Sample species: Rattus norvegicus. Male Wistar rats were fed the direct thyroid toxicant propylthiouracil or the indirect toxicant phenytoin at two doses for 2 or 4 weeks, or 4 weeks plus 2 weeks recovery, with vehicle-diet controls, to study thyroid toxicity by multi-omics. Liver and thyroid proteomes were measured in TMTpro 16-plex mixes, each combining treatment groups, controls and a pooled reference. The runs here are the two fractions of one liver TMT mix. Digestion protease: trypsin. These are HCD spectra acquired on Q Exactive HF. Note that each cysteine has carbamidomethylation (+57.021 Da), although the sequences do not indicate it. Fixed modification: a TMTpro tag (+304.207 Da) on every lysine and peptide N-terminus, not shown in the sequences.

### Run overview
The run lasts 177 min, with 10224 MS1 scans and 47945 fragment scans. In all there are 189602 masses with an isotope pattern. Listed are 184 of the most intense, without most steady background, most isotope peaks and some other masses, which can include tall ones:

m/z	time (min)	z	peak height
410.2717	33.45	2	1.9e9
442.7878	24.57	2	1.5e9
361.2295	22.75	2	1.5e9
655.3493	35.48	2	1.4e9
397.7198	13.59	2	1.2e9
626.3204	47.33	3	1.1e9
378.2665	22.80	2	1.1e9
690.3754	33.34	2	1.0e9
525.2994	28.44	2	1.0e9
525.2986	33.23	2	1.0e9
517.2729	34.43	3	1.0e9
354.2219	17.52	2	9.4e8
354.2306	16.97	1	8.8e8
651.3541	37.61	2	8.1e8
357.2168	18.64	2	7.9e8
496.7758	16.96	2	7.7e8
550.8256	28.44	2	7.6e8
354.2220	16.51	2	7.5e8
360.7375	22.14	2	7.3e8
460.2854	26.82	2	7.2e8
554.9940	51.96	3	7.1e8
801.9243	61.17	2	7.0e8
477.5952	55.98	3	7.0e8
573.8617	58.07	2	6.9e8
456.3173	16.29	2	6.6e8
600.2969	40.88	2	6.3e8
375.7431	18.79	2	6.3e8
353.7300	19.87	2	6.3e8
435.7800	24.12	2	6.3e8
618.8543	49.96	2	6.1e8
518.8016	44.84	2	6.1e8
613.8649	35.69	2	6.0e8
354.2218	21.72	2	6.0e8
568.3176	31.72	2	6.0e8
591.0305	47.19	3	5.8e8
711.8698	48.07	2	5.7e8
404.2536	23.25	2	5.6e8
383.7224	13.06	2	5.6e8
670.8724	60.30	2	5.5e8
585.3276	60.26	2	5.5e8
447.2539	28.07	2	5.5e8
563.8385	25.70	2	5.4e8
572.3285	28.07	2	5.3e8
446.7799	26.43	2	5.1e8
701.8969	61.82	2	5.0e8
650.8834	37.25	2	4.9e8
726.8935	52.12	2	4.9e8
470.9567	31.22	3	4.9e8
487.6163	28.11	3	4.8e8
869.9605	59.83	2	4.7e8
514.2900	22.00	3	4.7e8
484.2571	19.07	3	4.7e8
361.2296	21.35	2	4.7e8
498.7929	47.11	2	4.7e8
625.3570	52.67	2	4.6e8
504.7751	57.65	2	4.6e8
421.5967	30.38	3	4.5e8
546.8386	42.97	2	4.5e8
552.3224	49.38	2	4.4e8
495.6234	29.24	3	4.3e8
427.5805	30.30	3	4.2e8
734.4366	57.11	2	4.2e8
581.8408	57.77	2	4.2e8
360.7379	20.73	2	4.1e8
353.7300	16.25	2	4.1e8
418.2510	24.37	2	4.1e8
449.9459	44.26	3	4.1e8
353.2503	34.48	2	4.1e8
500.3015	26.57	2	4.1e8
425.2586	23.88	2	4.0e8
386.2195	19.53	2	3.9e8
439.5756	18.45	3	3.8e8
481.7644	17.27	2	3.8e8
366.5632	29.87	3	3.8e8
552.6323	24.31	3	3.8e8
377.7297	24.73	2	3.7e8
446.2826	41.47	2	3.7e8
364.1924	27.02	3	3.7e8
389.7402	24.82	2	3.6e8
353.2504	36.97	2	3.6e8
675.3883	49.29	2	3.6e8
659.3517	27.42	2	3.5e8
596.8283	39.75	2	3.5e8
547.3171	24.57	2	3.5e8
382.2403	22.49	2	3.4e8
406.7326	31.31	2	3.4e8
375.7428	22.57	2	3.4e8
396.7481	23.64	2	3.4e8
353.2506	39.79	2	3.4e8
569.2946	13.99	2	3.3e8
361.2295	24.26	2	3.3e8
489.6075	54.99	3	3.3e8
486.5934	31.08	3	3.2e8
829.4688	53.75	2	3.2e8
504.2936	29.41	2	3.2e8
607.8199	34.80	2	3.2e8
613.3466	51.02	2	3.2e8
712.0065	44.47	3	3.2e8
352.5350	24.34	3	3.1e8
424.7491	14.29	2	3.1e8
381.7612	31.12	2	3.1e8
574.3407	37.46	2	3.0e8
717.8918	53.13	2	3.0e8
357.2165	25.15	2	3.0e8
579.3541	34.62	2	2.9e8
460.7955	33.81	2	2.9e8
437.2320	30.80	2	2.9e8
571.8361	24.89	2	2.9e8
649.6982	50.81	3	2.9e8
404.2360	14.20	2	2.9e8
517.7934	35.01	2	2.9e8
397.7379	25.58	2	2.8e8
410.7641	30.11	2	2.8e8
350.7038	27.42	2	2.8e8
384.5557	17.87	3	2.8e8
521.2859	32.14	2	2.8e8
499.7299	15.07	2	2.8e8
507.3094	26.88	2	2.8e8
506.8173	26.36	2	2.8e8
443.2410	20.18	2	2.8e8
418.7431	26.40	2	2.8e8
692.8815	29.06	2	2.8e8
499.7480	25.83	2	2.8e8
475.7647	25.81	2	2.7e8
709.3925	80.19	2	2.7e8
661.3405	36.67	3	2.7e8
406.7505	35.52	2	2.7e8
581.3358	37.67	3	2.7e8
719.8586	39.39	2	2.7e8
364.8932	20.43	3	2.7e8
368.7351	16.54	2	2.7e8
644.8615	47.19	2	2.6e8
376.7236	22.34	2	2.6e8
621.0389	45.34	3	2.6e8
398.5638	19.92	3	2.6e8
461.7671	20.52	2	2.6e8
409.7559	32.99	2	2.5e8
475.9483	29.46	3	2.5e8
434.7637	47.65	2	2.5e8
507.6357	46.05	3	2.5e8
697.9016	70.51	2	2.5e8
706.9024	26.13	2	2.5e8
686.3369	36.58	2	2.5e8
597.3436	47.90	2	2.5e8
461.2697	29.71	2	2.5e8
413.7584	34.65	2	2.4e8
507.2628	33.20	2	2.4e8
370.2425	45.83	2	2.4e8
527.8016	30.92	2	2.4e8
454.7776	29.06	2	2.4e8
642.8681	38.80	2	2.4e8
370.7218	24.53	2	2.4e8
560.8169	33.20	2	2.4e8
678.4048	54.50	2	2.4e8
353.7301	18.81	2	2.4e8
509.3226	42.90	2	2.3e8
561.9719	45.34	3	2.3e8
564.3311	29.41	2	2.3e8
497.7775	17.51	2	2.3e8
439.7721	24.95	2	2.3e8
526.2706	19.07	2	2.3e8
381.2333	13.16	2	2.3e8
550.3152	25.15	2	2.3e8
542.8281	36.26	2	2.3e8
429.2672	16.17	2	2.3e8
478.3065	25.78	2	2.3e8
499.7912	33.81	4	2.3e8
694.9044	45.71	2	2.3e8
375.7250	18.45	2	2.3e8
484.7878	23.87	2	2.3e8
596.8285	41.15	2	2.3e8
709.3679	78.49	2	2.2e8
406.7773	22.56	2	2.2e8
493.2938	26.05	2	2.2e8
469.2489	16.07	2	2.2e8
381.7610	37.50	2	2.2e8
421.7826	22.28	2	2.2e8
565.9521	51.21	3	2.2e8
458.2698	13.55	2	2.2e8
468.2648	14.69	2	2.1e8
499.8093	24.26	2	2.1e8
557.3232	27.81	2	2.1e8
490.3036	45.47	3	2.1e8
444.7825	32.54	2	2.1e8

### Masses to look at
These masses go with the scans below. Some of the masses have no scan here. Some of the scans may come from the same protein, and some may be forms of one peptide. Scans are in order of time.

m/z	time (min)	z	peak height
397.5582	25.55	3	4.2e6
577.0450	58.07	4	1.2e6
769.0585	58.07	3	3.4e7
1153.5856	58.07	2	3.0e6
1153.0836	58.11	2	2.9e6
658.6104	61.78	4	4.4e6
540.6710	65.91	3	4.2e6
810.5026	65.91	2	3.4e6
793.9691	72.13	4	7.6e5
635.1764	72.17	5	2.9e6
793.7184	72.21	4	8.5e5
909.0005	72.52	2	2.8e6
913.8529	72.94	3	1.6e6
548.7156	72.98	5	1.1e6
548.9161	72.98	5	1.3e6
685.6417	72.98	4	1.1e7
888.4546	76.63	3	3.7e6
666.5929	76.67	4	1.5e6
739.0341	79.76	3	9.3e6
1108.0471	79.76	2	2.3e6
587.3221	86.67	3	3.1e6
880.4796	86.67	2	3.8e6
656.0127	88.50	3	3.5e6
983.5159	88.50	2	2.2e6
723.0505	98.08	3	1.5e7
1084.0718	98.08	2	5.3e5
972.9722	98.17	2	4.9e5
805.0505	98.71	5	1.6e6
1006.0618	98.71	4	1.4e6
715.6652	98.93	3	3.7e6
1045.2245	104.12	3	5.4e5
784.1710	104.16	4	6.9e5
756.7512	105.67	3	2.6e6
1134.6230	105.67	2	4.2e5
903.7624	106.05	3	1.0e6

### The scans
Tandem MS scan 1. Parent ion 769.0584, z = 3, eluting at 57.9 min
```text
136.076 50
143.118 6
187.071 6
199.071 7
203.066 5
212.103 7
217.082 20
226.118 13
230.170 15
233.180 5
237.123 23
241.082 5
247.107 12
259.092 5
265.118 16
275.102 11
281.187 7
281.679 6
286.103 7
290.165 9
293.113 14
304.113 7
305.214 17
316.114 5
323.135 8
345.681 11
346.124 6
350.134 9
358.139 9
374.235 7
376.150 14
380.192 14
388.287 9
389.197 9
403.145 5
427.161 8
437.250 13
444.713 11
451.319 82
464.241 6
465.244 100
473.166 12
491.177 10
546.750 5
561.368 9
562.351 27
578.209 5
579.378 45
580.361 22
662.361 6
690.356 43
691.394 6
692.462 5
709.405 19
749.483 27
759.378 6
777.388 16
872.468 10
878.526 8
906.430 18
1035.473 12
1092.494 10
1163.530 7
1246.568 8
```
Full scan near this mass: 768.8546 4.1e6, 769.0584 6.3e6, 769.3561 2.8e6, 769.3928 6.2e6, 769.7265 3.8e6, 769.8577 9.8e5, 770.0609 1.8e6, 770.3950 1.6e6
Peak labels:
mz,ion
136.076,immonium Y
187.071,EG internal
199.071,SE-H2O internal
217.082,SE internal
226.118,PQ internal
237.123,TY-CO internal
241.082,EE-H2O internal
247.107,TY-H2O internal
259.092,EE internal
265.118,TY internal
275.102,YE-H2O internal
281.679,y(2)-NH3^2
293.113,YE internal
305.214,tag ion
316.114,EEG internal
346.124,SEE internal
350.134,YEG internal
403.145,SEEG internal
437.250,a(1)
451.319,y(1)
465.244,b(1)
561.368,y(2)-H2O
562.351,y(2)-NH3
579.378,y(2)
662.361,a(3)
690.356,b(3)
692.462,y(3)
749.483,y(4)
759.378,b(4)-H2O
777.388,b(4)
878.526,y(5)
906.430,b(5)
1035.473,b(6)
1092.494,b(7)
1163.530,b(8)
1246.568,b(9)-H2O
Candidates, best first:
#1 CPQSEEGATYEGIQK, 0.99

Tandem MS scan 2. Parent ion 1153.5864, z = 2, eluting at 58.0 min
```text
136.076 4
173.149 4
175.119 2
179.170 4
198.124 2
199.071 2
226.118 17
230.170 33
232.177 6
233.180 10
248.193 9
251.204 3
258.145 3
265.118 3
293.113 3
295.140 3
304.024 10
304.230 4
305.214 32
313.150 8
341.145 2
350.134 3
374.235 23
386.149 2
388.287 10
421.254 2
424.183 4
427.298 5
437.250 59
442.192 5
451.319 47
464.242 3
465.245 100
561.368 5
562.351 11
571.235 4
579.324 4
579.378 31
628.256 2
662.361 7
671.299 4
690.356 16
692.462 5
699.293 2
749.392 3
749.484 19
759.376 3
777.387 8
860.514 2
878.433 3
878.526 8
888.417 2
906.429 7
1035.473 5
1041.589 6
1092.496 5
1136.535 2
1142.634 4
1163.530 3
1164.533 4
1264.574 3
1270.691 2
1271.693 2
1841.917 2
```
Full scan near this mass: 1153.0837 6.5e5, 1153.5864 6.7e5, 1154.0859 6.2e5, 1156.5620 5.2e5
Peak labels:
mz,ion
136.076,immonium Y
198.124,PQ-CO internal
226.118,PQ internal
265.118,TY internal
293.113,YE internal
295.140,PQS-H2O internal
305.214,tag ion
313.150,PQS internal
350.134,YEG internal
437.250,a(1)
442.192,PQSE internal
451.319,y(1)
465.245,b(1)
561.368,y(2)-H2O
562.351,y(2)-NH3
571.235,PQSEE internal
579.378,y(2)
628.256,PQSEEG internal
662.361,a(3)
690.356,b(3)
692.462,y(3)
749.392,a(4)
749.484,y(4)
759.376,b(4)-H2O
777.387,b(4)
860.514,y(5)-H2O
878.433,a(5)
878.526,y(5)
888.417,b(5)-H2O
906.429,b(5)
1035.473,b(6)
1041.589,y(6)
1092.496,b(7)
1142.634,y(7)
1163.530,b(8)
1164.533,b(8)+i
1264.574,b(9)
1270.691,y(9)
1271.693,y(9)+i
Candidates, best first:
#1 CPQSEEGATYEGIQK with an M+1 precursor, 0.99

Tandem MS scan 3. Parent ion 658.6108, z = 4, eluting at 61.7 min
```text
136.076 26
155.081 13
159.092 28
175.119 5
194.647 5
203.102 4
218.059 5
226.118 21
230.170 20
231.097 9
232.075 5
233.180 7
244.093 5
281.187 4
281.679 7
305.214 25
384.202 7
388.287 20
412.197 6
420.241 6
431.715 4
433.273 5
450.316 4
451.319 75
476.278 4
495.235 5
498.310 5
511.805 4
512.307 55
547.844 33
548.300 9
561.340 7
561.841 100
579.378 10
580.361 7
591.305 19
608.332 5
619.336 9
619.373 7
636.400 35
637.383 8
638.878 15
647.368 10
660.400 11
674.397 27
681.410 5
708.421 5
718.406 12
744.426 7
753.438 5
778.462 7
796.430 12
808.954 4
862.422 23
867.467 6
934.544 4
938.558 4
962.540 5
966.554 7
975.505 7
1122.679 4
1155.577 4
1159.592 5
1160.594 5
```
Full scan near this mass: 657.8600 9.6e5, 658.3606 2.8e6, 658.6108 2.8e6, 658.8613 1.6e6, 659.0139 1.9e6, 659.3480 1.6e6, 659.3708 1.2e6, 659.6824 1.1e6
Peak labels:
mz,ion
155.081,PG internal
159.092,immonium W
203.102,TE-CO internal
218.059,CG internal
226.118,PGA internal
231.097,TE internal
232.075,AC internal
281.679,y(2)-NH3^2
305.214,tag ion
412.197,PGAW internal
451.319,y(1)
476.278,b(2)
512.307,b(4)^2
561.841,b(5)^2
579.378,y(2)
591.305,b(3)
619.373,y(3)-NH3
636.400,y(3)
638.878,b(7)^2
674.397,b(8)^2
796.430,y(4)
808.954,b(10)-H2O^2
867.467,y(5)
1122.679,b(5)
Candidates, best first:
#1 GNDKVPGAWTEACGQK with an M+1 precursor, 0.99

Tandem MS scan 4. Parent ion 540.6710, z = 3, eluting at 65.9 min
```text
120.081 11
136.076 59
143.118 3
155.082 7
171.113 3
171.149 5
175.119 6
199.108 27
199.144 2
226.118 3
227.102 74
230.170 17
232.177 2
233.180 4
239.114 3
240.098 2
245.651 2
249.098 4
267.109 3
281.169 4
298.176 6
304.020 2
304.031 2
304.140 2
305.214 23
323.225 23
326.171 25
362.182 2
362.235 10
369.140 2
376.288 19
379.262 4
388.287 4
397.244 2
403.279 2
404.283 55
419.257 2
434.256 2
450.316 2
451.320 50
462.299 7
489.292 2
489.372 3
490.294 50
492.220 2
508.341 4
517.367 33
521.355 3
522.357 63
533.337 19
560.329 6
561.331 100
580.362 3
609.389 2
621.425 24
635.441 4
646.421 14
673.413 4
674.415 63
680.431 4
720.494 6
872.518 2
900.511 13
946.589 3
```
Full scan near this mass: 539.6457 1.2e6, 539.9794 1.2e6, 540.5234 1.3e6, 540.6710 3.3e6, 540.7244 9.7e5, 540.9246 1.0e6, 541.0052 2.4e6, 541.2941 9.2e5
Peak labels:
mz,ion
143.118,VA-CO internal
171.113,VA internal
171.149,VV-CO internal
199.108,PE-CO internal
199.144,VV internal
227.102,PE internal
305.214,tag ion
326.171,PEV internal
362.235,b(1)
451.320,y(1)
462.299,a(2)
490.294,b(2)
522.357,y(2)
533.337,a(3)
561.331,b(3)
621.425,y(3)
646.421,a(4)
674.415,b(4)
720.494,y(4)
872.518,a(6)
900.511,b(6)
946.589,y(6)
Candidates, best first:
#1 GQALPEVVAK, 0.99

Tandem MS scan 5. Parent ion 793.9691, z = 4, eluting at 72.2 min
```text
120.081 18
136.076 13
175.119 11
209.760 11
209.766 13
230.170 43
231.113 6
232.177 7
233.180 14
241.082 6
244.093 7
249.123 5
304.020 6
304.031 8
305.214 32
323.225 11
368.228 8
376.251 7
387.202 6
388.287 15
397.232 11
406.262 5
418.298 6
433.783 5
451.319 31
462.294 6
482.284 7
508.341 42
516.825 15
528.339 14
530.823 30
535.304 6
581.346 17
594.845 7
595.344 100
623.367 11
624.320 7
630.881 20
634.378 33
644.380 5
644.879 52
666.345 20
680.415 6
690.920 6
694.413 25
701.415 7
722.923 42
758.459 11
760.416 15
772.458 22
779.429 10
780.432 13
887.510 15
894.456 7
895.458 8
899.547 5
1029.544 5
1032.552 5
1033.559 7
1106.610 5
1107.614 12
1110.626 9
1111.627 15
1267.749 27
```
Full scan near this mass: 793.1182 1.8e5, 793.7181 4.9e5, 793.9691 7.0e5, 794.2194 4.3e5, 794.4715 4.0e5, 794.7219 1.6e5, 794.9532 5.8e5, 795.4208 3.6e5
Peak labels:
mz,ion
120.081,immonium F
231.113,FT-H2O internal
249.123,FT internal
305.214,tag ion
397.232,b(5)^3
433.783,b(2)^2
451.319,y(1)
462.294,b(3)^2
482.284,b(8)^3
508.341,y(2)
528.339,y(4)^2
530.823,b(4)^2
595.344,b(5)^2
623.367,y(3)
634.378,y(6)^2
644.879,b(6)^2
690.920,y(7)^2
694.413,b(7)^2
722.923,b(8)^2
760.416,PDKD internal
772.458,b(9)^2
887.510,b(11)-H2O^2
1267.749,y(6)
Candidates, best first:
#1 KEGHEVVGVFTIPDKDGK with an M+1 precursor, 0.99

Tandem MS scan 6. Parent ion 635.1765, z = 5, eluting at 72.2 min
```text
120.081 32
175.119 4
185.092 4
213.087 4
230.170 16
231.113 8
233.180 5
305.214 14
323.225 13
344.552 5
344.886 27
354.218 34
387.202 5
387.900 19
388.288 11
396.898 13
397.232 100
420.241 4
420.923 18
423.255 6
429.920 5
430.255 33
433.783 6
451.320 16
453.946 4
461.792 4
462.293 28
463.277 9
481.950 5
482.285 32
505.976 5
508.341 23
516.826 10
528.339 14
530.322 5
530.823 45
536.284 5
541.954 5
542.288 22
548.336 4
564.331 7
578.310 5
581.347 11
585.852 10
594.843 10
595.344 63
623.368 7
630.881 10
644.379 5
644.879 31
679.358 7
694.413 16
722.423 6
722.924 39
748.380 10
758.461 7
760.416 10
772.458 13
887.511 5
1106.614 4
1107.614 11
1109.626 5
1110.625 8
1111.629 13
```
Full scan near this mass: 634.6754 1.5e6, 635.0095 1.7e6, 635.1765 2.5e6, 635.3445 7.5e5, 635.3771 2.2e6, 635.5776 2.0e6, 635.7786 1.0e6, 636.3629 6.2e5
Peak labels:
mz,ion
120.081,immonium F
185.092,PD-CO internal
213.087,PD internal
305.214,tag ion
354.218,b(4)^3
397.232,b(5)^3
423.255,y(6)^3
430.255,b(6)^3
433.783,b(2)^2
451.320,y(1)
462.293,b(3)^2
463.277,b(7)^3
482.285,b(8)^3
508.341,y(2)
528.339,y(4)^2
530.823,b(4)^2
548.336,DK internal
564.331,b(10)^3
585.852,y(5)^2
595.344,b(5)^2
623.368,y(3)
644.879,b(6)^2
694.413,b(7)^2
722.924,b(8)^2
760.416,PDKD internal
772.458,b(9)^2
887.511,b(11)-H2O^2
Candidates, best first:
#1 KEGHEVVGVFTIPDKDGK, 0.99

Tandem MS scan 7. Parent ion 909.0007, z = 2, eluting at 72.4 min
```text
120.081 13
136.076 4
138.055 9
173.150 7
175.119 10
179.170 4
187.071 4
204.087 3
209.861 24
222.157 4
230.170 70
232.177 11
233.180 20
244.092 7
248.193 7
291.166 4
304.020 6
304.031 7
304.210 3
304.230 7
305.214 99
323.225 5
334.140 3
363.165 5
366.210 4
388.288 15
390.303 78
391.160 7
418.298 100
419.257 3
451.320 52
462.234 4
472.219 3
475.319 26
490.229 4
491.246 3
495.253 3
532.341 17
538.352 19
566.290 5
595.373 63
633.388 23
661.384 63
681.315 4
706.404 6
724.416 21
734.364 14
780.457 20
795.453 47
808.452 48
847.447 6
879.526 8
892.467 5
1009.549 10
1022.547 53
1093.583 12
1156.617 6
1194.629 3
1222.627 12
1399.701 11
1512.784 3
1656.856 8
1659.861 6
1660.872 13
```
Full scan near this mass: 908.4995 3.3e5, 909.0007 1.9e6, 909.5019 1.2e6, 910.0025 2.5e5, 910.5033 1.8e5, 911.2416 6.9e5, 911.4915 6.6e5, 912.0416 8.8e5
Peak labels:
mz,ion
120.081,immonium F
187.071,GE internal
244.092,GGE internal
305.214,tag ion
334.140,GEF internal
390.303,a(1)
391.160,GGEF internal
418.298,b(1)
451.320,y(1)
475.319,b(2)
532.341,b(3)
538.352,y(2)
595.373,y(3)
633.388,a(4)
661.384,b(4)
706.404,y(4)-H2O
724.416,y(4)
780.457,a(5)
795.453,y(5)
808.452,b(5)
892.467,y(6)-H2O
1009.549,y(7)
1022.547,b(7)
1093.583,b(8)
1156.617,y(8)
1194.629,a(9)
1222.627,b(9)
1399.701,y(11)
Candidates, best first:
#1 IGGEFVDAEGSK, 0.99

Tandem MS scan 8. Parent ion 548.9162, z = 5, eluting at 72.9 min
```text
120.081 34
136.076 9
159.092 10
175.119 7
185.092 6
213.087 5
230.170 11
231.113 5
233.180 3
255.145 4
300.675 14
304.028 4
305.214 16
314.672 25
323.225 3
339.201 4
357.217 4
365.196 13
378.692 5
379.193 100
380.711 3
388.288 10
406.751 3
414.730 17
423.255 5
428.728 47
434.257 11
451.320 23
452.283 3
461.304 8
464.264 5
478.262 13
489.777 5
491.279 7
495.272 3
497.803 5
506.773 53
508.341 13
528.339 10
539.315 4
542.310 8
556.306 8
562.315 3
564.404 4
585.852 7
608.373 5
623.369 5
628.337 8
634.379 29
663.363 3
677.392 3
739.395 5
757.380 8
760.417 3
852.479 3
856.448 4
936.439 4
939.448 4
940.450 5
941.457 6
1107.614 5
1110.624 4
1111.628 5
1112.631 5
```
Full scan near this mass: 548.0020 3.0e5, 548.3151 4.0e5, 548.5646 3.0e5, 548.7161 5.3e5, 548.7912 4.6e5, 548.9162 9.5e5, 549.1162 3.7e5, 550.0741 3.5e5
Peak labels:
mz,ion
120.081,immonium F
185.092,PD-CO internal
213.087,PD internal
305.214,tag ion
314.672,b(3)^2
379.193,b(4)^2
423.255,y(6)^3
428.728,b(5)^2
434.257,b(1)
451.320,y(1)
478.262,b(6)^2
491.279,b(2)
506.773,b(7)^2
508.341,y(2)
528.339,y(4)^2
556.306,b(8)^2
585.852,y(5)^2
623.369,y(3)
628.337,b(3)
634.379,y(6)^2
663.363,DKD internal
757.380,b(4)
760.417,PDKD internal
856.448,b(5)
1107.614,b(15)-H2O^2
Candidates, best first:
#1 EGHEVVGVFTIPDKDGK with an M+1 precursor, 0.99

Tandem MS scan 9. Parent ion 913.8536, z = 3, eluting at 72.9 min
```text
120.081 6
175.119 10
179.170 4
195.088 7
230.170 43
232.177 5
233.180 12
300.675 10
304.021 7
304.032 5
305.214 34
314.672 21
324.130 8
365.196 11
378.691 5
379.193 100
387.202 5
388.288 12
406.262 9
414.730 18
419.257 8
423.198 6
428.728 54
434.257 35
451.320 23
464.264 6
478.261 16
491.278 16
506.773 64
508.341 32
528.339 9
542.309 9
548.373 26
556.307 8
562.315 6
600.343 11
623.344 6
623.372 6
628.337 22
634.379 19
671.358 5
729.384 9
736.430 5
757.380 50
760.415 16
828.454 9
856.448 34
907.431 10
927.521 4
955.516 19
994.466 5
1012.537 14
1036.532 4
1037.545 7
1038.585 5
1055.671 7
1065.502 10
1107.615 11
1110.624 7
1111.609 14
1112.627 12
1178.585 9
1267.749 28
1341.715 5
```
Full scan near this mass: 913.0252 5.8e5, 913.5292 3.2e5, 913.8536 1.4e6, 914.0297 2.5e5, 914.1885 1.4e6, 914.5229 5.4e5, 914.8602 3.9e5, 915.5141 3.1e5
Relative to scan 6, this peptide measures about 432.31 Da lighter. The peaks in common include that scan's y(1), y(2), y(3) and y(4)^2. Shifted by that mass, divided by the ion's charge: scan 6's b(4)^2 to 314.672 (b(3)^2 here), b(5)^2 to 379.193 (b(4)^2 here), b(6)^2 to 428.728 (b(5)^2 here), b(7)^2 to 478.261 (b(6)^2 here), b(8)^2 to 506.773 (b(7)^2 here).
Peak labels:
mz,ion
120.081,immonium F
195.088,GH internal
305.214,tag ion
314.672,b(3)^2
324.130,GHE internal
379.193,b(4)^2
406.262,a(1)
423.198,GHEV internal
428.728,b(5)^2
434.257,b(1)
451.320,y(1)
478.261,b(6)^2
491.278,b(2)
506.773,b(7)^2
508.341,y(2)
528.339,y(4)^2
556.307,b(8)^2
600.343,a(3)
623.372,y(3)
628.337,b(3)
634.379,y(6)^2
671.358,b(10)-H2O^2
729.384,a(4)
757.380,b(4)
760.415,PDKD internal
828.454,a(5)
856.448,b(5)
927.521,a(6)
955.516,b(6)
1012.537,b(7)
1055.671,y(4)
1107.615,b(15)-H2O^2
1111.609,b(8)
1267.749,y(6)
1341.715,b(10)-H2O
Candidates, best first:
#1 EGHEVVGVFTIPDKDGK, 0.99

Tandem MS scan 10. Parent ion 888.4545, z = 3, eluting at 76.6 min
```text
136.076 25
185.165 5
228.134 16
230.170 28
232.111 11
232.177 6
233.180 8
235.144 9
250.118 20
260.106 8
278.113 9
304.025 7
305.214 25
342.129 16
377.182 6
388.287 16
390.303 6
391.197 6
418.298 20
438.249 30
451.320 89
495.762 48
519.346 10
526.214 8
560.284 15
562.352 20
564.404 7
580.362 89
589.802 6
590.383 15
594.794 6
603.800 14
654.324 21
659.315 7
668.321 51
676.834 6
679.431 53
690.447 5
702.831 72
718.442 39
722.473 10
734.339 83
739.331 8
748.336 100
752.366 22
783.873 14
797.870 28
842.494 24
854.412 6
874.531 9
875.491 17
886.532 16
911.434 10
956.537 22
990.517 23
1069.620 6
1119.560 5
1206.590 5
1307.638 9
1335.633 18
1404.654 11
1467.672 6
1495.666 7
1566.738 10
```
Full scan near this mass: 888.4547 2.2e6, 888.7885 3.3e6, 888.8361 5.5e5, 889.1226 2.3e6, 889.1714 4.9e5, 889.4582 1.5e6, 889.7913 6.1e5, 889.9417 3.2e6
Peak labels:
mz,ion
136.076,immonium Y
228.134,IN internal
232.111,CV-CO internal
250.118,NY-CO internal
260.106,CV internal
278.113,NY internal
305.214,tag ion
377.182,NYV internal
390.303,a(1)
391.197,INY internal
418.298,b(1)
438.249,b(5)^2
451.320,y(1)
495.762,b(6)^2
560.284,b(7)^2
562.352,y(2)-H2O
580.362,y(2)
594.794,b(8)-H2O^2
603.800,b(8)^2
659.315,b(9)-H2O^2
668.321,b(9)^2
679.431,y(3)
739.331,b(10)-H2O^2
748.336,b(10)^2
797.870,b(11)^2
842.494,y(4)
854.412,b(12)^2
875.491,b(5)
911.434,b(13)^2
956.537,y(5)
990.517,b(6)
1069.620,y(6)
1119.560,b(7)
1206.590,b(8)
1307.638,a(9)
1335.633,b(9)
1467.672,a(10)
1495.666,b(10)
Candidates, best first:
#1 LRGEDDESECVINYVEK, 0.99

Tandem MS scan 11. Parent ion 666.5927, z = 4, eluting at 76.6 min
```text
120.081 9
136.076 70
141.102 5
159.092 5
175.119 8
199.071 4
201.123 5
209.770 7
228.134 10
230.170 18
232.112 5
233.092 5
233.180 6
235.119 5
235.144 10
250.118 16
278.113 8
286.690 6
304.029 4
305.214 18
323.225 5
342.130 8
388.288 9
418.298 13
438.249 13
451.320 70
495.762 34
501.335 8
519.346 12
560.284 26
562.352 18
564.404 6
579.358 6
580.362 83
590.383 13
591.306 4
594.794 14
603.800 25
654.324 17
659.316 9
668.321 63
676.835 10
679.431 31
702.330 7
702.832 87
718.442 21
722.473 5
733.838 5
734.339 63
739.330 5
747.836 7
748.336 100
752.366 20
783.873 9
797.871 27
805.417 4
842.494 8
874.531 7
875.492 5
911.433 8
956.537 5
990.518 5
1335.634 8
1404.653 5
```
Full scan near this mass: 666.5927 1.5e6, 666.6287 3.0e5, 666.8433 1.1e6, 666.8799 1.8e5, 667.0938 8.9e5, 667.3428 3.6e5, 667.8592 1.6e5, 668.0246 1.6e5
Same neutral mass as scan 10, in a different charge state and at about the same time. The peaks in common include scan 10's b(10)^2, b(11)^2, b(13)^2, y(1), y(2), y(3), y(4) and y(5).
Peak labels:
mz,ion
136.076,immonium Y
228.134,IN internal
250.118,NY-CO internal
278.113,NY internal
305.214,tag ion
418.298,b(1)
438.249,b(5)^2
451.320,y(1)
495.762,b(6)^2
560.284,b(7)^2
562.352,y(2)-H2O
580.362,y(2)
594.794,b(8)-H2O^2
603.800,b(8)^2
659.316,b(9)-H2O^2
668.321,b(9)^2
679.431,y(3)
739.330,b(10)-H2O^2
748.336,b(10)^2
797.871,b(11)^2
842.494,y(4)
875.492,b(5)
911.433,b(13)^2
956.537,y(5)
990.518,b(6)
1335.634,b(9)
Candidates, best first:
#1 LRGEDDESECVINYVEK, 0.99

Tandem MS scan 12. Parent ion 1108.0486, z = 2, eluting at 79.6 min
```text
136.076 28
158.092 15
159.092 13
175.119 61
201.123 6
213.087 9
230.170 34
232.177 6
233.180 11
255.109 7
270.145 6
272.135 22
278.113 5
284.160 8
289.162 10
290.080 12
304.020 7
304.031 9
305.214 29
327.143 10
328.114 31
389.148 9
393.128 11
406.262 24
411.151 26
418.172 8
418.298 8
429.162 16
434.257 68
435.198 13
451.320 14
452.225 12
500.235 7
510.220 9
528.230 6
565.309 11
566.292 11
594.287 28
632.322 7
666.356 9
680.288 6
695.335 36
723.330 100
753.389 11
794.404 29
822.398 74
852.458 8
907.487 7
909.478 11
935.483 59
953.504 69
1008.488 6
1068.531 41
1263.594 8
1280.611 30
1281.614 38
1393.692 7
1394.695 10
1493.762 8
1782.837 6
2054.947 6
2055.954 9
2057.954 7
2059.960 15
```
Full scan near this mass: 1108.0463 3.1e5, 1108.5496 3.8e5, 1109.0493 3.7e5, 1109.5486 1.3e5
Peak labels:
mz,ion
136.076,immonium Y
158.092,y(1)-NH3
175.119,y(1)
201.123,TV internal
213.087,PD internal
272.135,y(2)-NH3
278.113,YN internal
289.162,y(2)
290.080,CE internal
305.214,tag ion
328.114,PDD internal
389.148,CEV internal
406.262,a(1)
429.162,PDDT internal
434.257,b(1)
435.198,y(3)-NH3
452.225,y(3)
528.230,PDDTV internal
565.309,y(4)
566.292,a(2)
594.287,b(2)
666.356,y(5)
695.335,a(3)
723.330,b(3)
753.389,y(6)
794.404,a(4)
822.398,b(4)
852.458,y(7)
907.487,a(5)
935.483,b(5)
953.504,y(8)
1068.531,y(9)
1263.594,y(11)-NH3
1280.611,y(11)
1281.614,y(11)+i
1393.692,y(12)
1394.695,y(12)+i
Candidates, best first:
#1 ECEVLPDDTVSTLYNR, 0.99

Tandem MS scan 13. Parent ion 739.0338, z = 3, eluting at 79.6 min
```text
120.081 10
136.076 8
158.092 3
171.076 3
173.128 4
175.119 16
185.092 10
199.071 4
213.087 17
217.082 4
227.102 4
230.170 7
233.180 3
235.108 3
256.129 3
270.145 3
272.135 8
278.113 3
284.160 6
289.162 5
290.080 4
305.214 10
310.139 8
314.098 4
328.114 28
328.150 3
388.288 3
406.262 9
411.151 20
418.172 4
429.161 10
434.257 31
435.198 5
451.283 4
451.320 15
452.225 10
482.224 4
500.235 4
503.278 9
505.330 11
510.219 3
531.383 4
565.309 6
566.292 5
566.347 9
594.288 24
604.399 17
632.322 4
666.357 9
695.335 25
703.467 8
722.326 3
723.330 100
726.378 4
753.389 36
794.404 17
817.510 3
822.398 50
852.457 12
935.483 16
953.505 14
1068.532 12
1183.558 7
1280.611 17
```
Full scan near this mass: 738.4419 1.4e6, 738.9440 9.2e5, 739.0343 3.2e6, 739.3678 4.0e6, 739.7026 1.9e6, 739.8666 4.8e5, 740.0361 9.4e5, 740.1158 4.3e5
Same neutral mass as scan 12, at another charge and at about the same time. The peaks in common include scan 12's y(3), y(4), y(5), y(6), y(7), y(8), y(9) and y(11).
Peak labels:
mz,ion
136.076,immonium Y
158.092,y(1)-NH3
175.119,y(1)
185.092,PD-CO internal
199.071,DT-H2O internal
213.087,PD internal
217.082,DT internal
272.135,y(2)-NH3
278.113,YN internal
289.162,y(2)
290.080,CE internal
305.214,tag ion
328.114,PDD internal
406.262,a(1)
429.161,PDDT internal
434.257,b(1)
435.198,y(3)-NH3
452.225,y(3)
565.309,y(4)
566.292,a(2)
594.288,b(2)
666.357,y(5)
695.335,a(3)
723.330,b(3)
753.389,y(6)
794.404,a(4)
822.398,b(4)
852.457,y(7)
935.483,b(5)
953.505,y(8)
1068.532,y(9)
1183.558,y(10)
1280.611,y(11)
Candidates, best first:
#1 ECEVLPDDTVSTLYNR, 0.99

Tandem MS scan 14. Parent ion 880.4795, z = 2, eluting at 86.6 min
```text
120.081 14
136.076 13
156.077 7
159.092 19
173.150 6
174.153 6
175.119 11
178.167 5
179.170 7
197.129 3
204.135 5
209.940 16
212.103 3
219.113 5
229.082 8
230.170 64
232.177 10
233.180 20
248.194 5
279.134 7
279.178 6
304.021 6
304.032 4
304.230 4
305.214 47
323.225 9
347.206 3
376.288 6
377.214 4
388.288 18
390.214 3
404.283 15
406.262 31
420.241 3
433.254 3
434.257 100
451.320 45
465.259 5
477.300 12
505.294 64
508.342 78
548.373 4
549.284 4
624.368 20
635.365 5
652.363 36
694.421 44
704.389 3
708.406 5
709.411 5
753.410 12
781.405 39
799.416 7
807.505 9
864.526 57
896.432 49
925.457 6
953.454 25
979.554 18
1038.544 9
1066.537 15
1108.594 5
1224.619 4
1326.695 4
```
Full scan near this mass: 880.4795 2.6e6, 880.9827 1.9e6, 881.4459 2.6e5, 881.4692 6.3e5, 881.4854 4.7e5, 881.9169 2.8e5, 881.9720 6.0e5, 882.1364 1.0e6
Peak labels:
mz,ion
120.081,immonium F
159.092,immonium W
219.113,AF internal
305.214,tag ion
406.262,a(1)
434.257,b(1)
451.320,y(1)
477.300,a(2)
505.294,b(2)
508.342,y(2)
624.368,a(3)
652.363,b(3)
694.421,y(3)
753.410,a(4)
781.405,b(4)
807.505,y(4)
864.526,y(5)
896.432,b(5)
925.457,a(6)
953.454,b(6)
979.554,y(6)
1038.544,a(7)
1066.537,b(7)
1108.594,y(7)
1326.695,y(9)
Candidates, best first:
#1 EAFEN(deam)GLWGK, 0.99

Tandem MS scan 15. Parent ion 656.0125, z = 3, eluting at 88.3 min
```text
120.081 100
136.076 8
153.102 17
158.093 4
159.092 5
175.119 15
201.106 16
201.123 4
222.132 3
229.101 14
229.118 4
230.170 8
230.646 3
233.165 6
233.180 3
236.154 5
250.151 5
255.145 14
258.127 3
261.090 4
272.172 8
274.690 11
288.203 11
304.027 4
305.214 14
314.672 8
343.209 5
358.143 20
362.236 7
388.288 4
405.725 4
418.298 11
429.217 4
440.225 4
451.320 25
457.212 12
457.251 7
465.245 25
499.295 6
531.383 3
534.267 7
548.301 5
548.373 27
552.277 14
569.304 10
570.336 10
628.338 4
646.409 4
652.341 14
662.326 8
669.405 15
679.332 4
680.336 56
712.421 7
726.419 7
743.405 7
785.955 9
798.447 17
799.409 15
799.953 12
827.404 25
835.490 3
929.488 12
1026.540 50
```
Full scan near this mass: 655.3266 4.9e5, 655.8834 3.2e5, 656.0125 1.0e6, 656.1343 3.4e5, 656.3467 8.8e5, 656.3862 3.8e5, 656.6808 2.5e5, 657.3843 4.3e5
Peak labels:
mz,ion
120.081,immonium F
158.093,y(1)-NH3
175.119,y(1)
201.106,PM-CO internal
201.123,EV-CO internal
229.101,PM internal
229.118,EV internal
255.145,y(2)-NH3
261.090,ME internal
272.172,y(2)
305.214,tag ion
343.209,y(3)
358.143,PME internal
440.225,y(4)-NH3
457.212,PMEV internal
457.251,y(4)
465.245,b(1)
534.267,b(2)-H2O
552.277,b(2)
570.336,y(5)
652.341,a(3)
662.326,b(3)-H2O
669.405,y(6)
680.336,b(3)
798.447,y(7)
799.409,a(4)
827.404,b(4)
929.488,y(8)
1026.540,y(9)
Candidates, best first:
#1 CSQFIPMEVINAPR, 0.99

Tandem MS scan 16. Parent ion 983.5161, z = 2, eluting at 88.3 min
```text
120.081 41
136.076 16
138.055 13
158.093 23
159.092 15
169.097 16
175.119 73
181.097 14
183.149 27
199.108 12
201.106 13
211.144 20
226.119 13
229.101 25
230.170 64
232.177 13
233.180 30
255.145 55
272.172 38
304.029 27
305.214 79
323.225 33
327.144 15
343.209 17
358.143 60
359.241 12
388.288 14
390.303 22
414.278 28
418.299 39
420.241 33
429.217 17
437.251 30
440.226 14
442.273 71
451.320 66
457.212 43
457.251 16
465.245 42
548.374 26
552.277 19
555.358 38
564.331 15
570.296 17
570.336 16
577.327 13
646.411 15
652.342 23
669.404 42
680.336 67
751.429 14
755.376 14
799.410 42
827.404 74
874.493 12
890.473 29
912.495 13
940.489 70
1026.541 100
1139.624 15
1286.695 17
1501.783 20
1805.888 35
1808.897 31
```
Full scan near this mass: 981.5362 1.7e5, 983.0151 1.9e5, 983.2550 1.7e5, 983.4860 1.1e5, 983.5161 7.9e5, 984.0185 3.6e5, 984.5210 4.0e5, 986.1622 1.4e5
The same neutral mass as scan 15, at another charge and at about the same time. Shared peaks include that scan's b(4), y(1), y(2), y(3), y(4), y(5), y(6) and y(9).
Peak labels:
mz,ion
120.081,immonium F
158.093,y(1)-NH3
169.097,AP internal
175.119,y(1)
183.149,IP-CO internal
201.106,PM-CO internal
211.144,IP internal
229.101,PM internal
255.145,y(2)-NH3
272.172,y(2)
305.214,tag ion
343.209,y(3)
358.143,PME internal
437.251,a(1)
440.226,y(4)-NH3
457.212,PMEV internal
457.251,y(4)
465.245,b(1)
552.277,b(2)
570.296,PMEVI internal
570.336,y(5)
652.342,a(3)
669.404,y(6)
680.336,b(3)
799.410,a(4)
827.404,b(4)
912.495,a(5)
940.489,b(5)
1026.541,y(9)
1139.624,y(10)
1286.695,y(11)
1501.783,y(13)
Candidates, best first:
#1 CSQFIPMEVINAPR, 0.99

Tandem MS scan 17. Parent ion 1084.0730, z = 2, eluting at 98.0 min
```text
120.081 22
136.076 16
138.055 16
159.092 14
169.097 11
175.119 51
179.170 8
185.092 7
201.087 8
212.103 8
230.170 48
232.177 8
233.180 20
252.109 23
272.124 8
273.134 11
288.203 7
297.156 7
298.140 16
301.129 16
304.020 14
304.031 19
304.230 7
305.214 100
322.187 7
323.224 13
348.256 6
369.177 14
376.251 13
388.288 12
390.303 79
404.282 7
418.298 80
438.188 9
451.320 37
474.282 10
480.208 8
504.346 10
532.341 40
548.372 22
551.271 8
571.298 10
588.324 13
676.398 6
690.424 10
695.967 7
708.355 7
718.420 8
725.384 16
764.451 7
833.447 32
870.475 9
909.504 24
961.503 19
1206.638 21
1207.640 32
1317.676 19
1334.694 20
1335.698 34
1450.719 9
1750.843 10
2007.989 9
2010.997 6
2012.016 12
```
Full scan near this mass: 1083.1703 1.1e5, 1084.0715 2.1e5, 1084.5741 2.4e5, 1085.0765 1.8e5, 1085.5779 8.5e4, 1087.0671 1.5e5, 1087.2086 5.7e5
Peak labels:
mz,ion
159.092,immonium W
169.097,PA internal
175.119,y(1)
201.087,AE internal
252.109,HN internal
272.124,AEA internal
273.134,NW-CO internal
288.203,y(2)
297.156,QPA internal
298.140,PAE internal
301.129,NW internal
305.214,tag ion
322.187,AIH internal
369.177,PAEA internal
390.303,a(1)
418.298,b(1)
438.188,HNW internal
474.282,y(3)
504.346,a(2)
532.341,b(2)
551.271,IHNW internal
571.298,y(4)-NH3
588.324,y(4)
690.424,a(3)
708.355,y(5)-NH3
718.420,b(3)
725.384,y(5)
833.447,b(4)
909.504,y(7)
961.503,b(5)
1206.638,y(10)
1317.676,y(11)-NH3
1334.694,y(11)
Candidates, best first:
#1 INWDQPAEAIHNWIR, 0.99

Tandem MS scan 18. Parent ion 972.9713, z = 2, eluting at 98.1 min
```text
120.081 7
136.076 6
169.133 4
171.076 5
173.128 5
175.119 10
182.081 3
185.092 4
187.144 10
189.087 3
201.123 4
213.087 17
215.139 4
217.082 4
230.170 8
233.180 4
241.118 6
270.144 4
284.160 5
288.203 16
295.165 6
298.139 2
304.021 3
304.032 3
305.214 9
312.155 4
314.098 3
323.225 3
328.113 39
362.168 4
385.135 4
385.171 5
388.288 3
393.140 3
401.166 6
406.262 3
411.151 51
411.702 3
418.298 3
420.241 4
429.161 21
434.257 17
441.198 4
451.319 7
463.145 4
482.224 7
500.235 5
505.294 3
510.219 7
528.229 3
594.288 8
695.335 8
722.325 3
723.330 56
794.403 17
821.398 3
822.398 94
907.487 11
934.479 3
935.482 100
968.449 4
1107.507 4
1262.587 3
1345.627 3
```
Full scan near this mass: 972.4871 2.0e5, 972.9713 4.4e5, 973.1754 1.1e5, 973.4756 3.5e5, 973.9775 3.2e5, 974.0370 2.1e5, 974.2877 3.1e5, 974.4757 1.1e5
Relative to scan 13, the neutral mass is about 270.15 Da lighter. Shared peaks include scan 13's b(1), b(2), b(3), b(4) and b(5). Shifted by that mass: scan 13's y(4) to 295.165 (y(2) here).
Peak labels:
mz,ion
136.076,immonium Y
171.076,ST-H2O internal
173.128,TV-CO internal
182.081,y(1)
185.092,PD-CO internal
187.144,TL-CO internal
189.087,ST internal
201.123,TV internal
213.087,PD internal
215.139,TL internal
217.082,DT internal
295.165,y(2)
305.214,tag ion
328.113,PDD internal
406.262,a(1)
429.161,PDDT internal
434.257,b(1)
441.198,LPDD internal
528.229,PDDTV internal
594.288,b(2)
695.335,a(3)
723.330,b(3)
794.403,a(4)
822.398,b(4)
907.487,a(5)
935.482,b(5)
1262.587,b(8)
1345.627,b(9)-H2O
Candidates, best first:
#1 ECEVLPDDTVSTLY, 0.99

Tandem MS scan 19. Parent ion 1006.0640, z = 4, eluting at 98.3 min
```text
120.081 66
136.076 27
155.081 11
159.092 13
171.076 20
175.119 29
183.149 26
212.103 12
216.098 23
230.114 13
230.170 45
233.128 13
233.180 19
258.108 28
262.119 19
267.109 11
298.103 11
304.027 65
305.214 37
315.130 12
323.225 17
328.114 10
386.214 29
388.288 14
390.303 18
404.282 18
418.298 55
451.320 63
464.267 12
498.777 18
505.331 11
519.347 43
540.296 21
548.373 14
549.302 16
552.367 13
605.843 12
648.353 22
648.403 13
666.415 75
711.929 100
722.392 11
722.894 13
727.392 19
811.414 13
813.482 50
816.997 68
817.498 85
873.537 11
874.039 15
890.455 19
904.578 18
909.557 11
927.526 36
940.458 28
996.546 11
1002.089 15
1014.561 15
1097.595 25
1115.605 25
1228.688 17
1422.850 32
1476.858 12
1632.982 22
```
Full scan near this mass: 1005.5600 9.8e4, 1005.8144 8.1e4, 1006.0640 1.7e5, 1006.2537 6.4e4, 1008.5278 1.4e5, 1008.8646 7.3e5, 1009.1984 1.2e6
Peak labels:
mz,ion
120.081,immonium F
155.081,PG internal
212.103,TQ-H2O internal
216.098,NT internal
230.114,TQ internal
258.108,GEA internal
262.119,FN internal
305.214,tag ion
315.130,QGE internal
390.303,a(1)
418.298,b(1)
451.320,y(1)
519.347,b(2)
552.367,y(2)
648.403,b(3)-H2O
666.415,b(3)
711.929,y(11)^2
813.482,b(4)
816.997,y(13)^2
817.498,y(13)^2+i
873.537,y(14)^2
874.039,y(14)^2+i
904.578,y(6)
927.526,b(5)
996.546,b(6)-H2O
1002.089,y(17)^2
1014.561,b(6)
1097.595,b(7)-H2O
1115.605,b(7)
1228.688,b(8)
1422.850,y(11)
1632.982,y(13)
Candidates, best first:
#1 LTFFNSTLNTSGLSTQGEALPIPGAHRPGVVTK with an M+2 precursor, 0.90

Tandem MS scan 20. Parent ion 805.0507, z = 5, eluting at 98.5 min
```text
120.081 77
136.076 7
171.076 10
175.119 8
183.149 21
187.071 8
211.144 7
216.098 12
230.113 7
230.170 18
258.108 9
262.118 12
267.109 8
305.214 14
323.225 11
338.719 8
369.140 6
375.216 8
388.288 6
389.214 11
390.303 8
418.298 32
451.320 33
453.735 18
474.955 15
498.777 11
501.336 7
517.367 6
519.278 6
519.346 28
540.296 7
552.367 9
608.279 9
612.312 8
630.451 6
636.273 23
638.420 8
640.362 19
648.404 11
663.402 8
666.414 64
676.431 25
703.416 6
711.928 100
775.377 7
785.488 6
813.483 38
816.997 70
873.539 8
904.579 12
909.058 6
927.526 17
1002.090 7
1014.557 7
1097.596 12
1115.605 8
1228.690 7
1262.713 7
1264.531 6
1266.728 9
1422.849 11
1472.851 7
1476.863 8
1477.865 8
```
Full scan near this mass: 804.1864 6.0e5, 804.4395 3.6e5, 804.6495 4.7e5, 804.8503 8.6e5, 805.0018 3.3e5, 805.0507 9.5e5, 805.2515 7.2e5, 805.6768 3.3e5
Peak labels:
mz,ion
120.081,immonium F
183.149,LP-CO internal
187.071,GE internal
211.144,LP internal
216.098,NT internal
230.113,TQ internal
258.108,GEA internal
262.118,FN internal
305.214,tag ion
390.303,a(1)
418.298,b(1)
451.320,y(1)
474.955,y(11)^3
501.336,b(2)-H2O
519.278,PGAHR internal
519.346,b(2)
552.367,y(2)
638.420,a(3)
648.404,b(3)-H2O
663.402,y(10)^2
666.414,b(3)
703.416,y(11)-NH3^2
711.928,y(11)^2
785.488,a(4)
813.483,b(4)
816.997,y(13)^2
873.539,y(14)^2
904.579,y(6)
909.058,y(15)^2
927.526,b(5)
1002.090,y(17)^2
1014.557,b(6)
1097.596,b(7)-H2O
1115.605,b(7)
1228.690,b(8)
1422.849,y(11)
Candidates, best first:
#1 LTFFNSTLNTSGLSTQGEALPIPGAHRPGVVTK with an M+2 precursor, 0.95

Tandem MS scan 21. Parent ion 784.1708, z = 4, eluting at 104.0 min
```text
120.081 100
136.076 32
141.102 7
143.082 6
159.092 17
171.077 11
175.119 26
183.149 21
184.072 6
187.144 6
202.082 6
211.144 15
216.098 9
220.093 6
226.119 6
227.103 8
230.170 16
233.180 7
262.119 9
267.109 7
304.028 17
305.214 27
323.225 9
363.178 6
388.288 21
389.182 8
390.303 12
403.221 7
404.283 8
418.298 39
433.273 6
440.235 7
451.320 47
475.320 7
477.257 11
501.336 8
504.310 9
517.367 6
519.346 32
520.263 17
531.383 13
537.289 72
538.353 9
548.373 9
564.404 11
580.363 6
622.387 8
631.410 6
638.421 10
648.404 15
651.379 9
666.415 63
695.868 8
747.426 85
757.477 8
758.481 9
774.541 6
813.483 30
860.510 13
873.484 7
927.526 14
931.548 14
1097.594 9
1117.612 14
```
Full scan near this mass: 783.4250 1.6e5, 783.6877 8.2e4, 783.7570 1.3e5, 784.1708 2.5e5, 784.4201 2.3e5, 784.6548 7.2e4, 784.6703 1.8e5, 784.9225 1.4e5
Peak labels:
mz,ion
120.081,immonium F
175.119,y(1)
183.149,LP-CO internal
184.072,NS-H2O internal
202.082,NS internal
211.144,LP internal
216.098,NT internal
226.119,PGA internal
262.119,FN internal
305.214,tag ion
363.178,PGAH internal
390.303,a(1)
418.298,b(1)
440.235,y(4)
501.336,b(2)-H2O
519.346,b(2)
520.263,y(5)-NH3
537.289,y(5)
638.421,a(3)
648.404,b(3)-H2O
666.415,b(3)
747.426,y(7)
813.483,b(4)
860.510,y(8)
927.526,b(5)
931.548,y(9)
1097.594,b(7)-H2O
1117.612,y(11)
Candidates, best first:
#1 LTFFNSTLNTSGLSTQGEALPIPGAHR, 0.90

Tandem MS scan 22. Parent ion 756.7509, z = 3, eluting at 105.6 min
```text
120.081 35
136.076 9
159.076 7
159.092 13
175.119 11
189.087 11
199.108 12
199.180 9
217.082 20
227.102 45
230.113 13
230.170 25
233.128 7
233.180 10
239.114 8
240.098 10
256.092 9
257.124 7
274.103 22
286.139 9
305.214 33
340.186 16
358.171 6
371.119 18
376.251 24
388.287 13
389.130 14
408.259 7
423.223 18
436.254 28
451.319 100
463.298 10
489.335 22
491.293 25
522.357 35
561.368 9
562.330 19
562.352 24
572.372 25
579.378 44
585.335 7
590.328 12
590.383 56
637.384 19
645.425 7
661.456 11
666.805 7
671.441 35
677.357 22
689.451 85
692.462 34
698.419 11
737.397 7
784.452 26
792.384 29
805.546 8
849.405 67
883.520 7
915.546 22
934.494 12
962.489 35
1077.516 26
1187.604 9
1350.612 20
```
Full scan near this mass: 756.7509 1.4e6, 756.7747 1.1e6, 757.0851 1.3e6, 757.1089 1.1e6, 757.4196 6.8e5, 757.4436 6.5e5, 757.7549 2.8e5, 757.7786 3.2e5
Peak labels:
mz,ion
159.092,immonium W
256.092,DTG-H2O internal
274.103,DTG internal
286.139,DGL internal
305.214,tag ion
389.130,DTGD internal
451.319,y(1)
463.298,a(1)
491.293,b(1)
561.368,y(2)-H2O
562.330,b(2)
562.352,y(2)-NH3
579.378,y(2)
677.357,b(3)
692.462,y(3)
792.384,b(4)
805.546,y(4)
849.405,b(5)
934.494,a(6)
962.489,b(6)
1077.516,b(7)
1350.612,b(10)
Candidates, best first:
#1 WADDGLDTGDLLLQK, 0.99

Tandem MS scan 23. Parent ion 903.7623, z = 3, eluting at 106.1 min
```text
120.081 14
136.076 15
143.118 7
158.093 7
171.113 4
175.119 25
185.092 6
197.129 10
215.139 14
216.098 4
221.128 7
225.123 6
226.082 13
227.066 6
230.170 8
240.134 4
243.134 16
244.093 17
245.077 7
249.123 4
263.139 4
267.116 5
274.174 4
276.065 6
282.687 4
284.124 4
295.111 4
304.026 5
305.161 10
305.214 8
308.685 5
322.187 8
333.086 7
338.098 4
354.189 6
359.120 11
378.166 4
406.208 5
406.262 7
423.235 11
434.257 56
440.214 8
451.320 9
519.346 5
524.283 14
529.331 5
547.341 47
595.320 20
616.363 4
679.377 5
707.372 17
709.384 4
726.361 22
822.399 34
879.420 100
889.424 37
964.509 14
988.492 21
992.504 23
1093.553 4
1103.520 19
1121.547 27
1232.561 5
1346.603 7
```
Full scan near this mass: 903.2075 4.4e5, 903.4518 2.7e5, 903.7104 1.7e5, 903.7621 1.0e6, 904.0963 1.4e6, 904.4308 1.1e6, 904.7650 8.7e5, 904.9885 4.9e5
Peak labels:
mz,ion
120.081,immonium F
136.076,immonium Y
143.118,GL-CO internal
158.093,y(1)-NH3
171.113,GL internal
175.119,y(1)
215.139,LE-CO internal
216.098,EN-CO internal
221.128,TF-CO internal
225.123,LE-H2O internal
226.082,EN-H2O internal
227.066,ED-H2O internal
243.134,LE internal
244.093,EN internal
245.077,ED internal
249.123,TF internal
263.139,VY internal
267.116,YM-CO internal
276.065,CD internal
295.111,YM internal
305.161,y(2)-NH3
305.214,tag ion
322.187,y(2)
333.086,CDG internal
359.120,NED internal
378.166,DVY internal
406.208,y(3)-NH3
406.262,a(1)
423.235,y(3)
434.257,b(1)
519.346,a(2)
524.283,y(4)
529.331,b(2)-H2O
547.341,b(2)
595.320,y(5)
679.377,a(3)
707.372,b(3)
726.361,y(6)
822.399,b(4)
879.420,b(5)
889.424,y(7)
964.509,a(6)
988.492,y(8)
992.504,b(6)
1093.553,a(7)
1103.520,y(9)
1121.547,b(7)
1232.561,y(10)
1346.603,y(11)
Candidates, best first:
#1 ELCDGLELENEDVYMATTFR, 0.99

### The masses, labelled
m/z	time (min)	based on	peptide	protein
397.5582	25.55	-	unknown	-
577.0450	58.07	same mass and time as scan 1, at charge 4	CPQSEEGATYEGIQK	Aldh1l1
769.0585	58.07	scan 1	CPQSEEGATYEGIQK	Aldh1l1
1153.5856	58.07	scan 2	CPQSEEGATYEGIQK with an M+1 precursor	Aldh1l1
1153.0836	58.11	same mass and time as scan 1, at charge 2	CPQSEEGATYEGIQK	Aldh1l1
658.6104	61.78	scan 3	GNDKVPGAWTEACGQK with an M+1 precursor	Aldh1l1
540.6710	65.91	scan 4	GQALPEVVAK	Aldh1l1
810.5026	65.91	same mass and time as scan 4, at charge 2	GQALPEVVAK	Aldh1l1
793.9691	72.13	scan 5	KEGHEVVGVFTIPDKDGK with an M+1 precursor	Aldh1l1
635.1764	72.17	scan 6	KEGHEVVGVFTIPDKDGK	Aldh1l1
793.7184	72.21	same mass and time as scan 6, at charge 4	KEGHEVVGVFTIPDKDGK	Aldh1l1
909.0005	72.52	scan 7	IGGEFVDAEGSK	Aldh1l1
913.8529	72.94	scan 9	EGHEVVGVFTIPDKDGK	Aldh1l1
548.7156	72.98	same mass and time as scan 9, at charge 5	EGHEVVGVFTIPDKDGK	Aldh1l1
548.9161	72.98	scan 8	EGHEVVGVFTIPDKDGK with an M+1 precursor	Aldh1l1
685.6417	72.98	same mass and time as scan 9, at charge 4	EGHEVVGVFTIPDKDGK	Aldh1l1
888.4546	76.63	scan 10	LRGEDDESECVINYVEK	Aldh1l1
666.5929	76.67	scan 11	LRGEDDESECVINYVEK	Aldh1l1
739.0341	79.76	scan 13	ECEVLPDDTVSTLYNR	Aldh1l1
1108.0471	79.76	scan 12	ECEVLPDDTVSTLYNR	Aldh1l1
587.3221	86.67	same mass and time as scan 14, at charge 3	EAFEN(deam)GLWGK	Aldh1l1
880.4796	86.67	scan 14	EAFEN(deam)GLWGK	Aldh1l1
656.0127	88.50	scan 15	CSQFIPMEVINAPR	Aldh1l1
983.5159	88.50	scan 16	CSQFIPMEVINAPR	Aldh1l1
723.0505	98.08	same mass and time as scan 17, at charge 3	INWDQPAEAIHNWIR	Aldh1l1
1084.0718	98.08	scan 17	INWDQPAEAIHNWIR	Aldh1l1
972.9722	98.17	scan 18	ECEVLPDDTVSTLY	Aldh1l1
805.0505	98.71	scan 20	LTFFNSTLNTSGLSTQGEALPIPGAHRPGVVTK with an M+2 precursor	Aldh1l1
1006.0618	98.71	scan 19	LTFFNSTLNTSGLSTQGEALPIPGAHRPGVVTK with an M+2 precursor	Aldh1l1
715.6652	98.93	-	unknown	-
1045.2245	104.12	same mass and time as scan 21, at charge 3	LTFFNSTLNTSGLSTQGEALPIPGAHR	Aldh1l1
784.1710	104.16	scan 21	LTFFNSTLNTSGLSTQGEALPIPGAHR	Aldh1l1
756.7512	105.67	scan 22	WADDGLDTGDLLLQK	Aldh1l1
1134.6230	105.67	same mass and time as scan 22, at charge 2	WADDGLDTGDLLLQK	Aldh1l1
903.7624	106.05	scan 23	ELCDGLELENEDVYMATTFR	Aldh1l1

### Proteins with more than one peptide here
- Scans 1, 2, 3, 4, 5, 6, 7, 8, 9, 10, 11, 12, 13, 14, 15, 16, 17, 18, 19, 20, 21, 22 and 23: 16 peptides of Cytosolic 10-formyltetrahydrofolate dehydrogenase (Aldh1l1, P28037). These scans cover residues 21-38, 63-72, 86-99, 136-166, 191-205, 211-274, 366-385, 395-411, 426-437 and 470-479 of its 902 residues.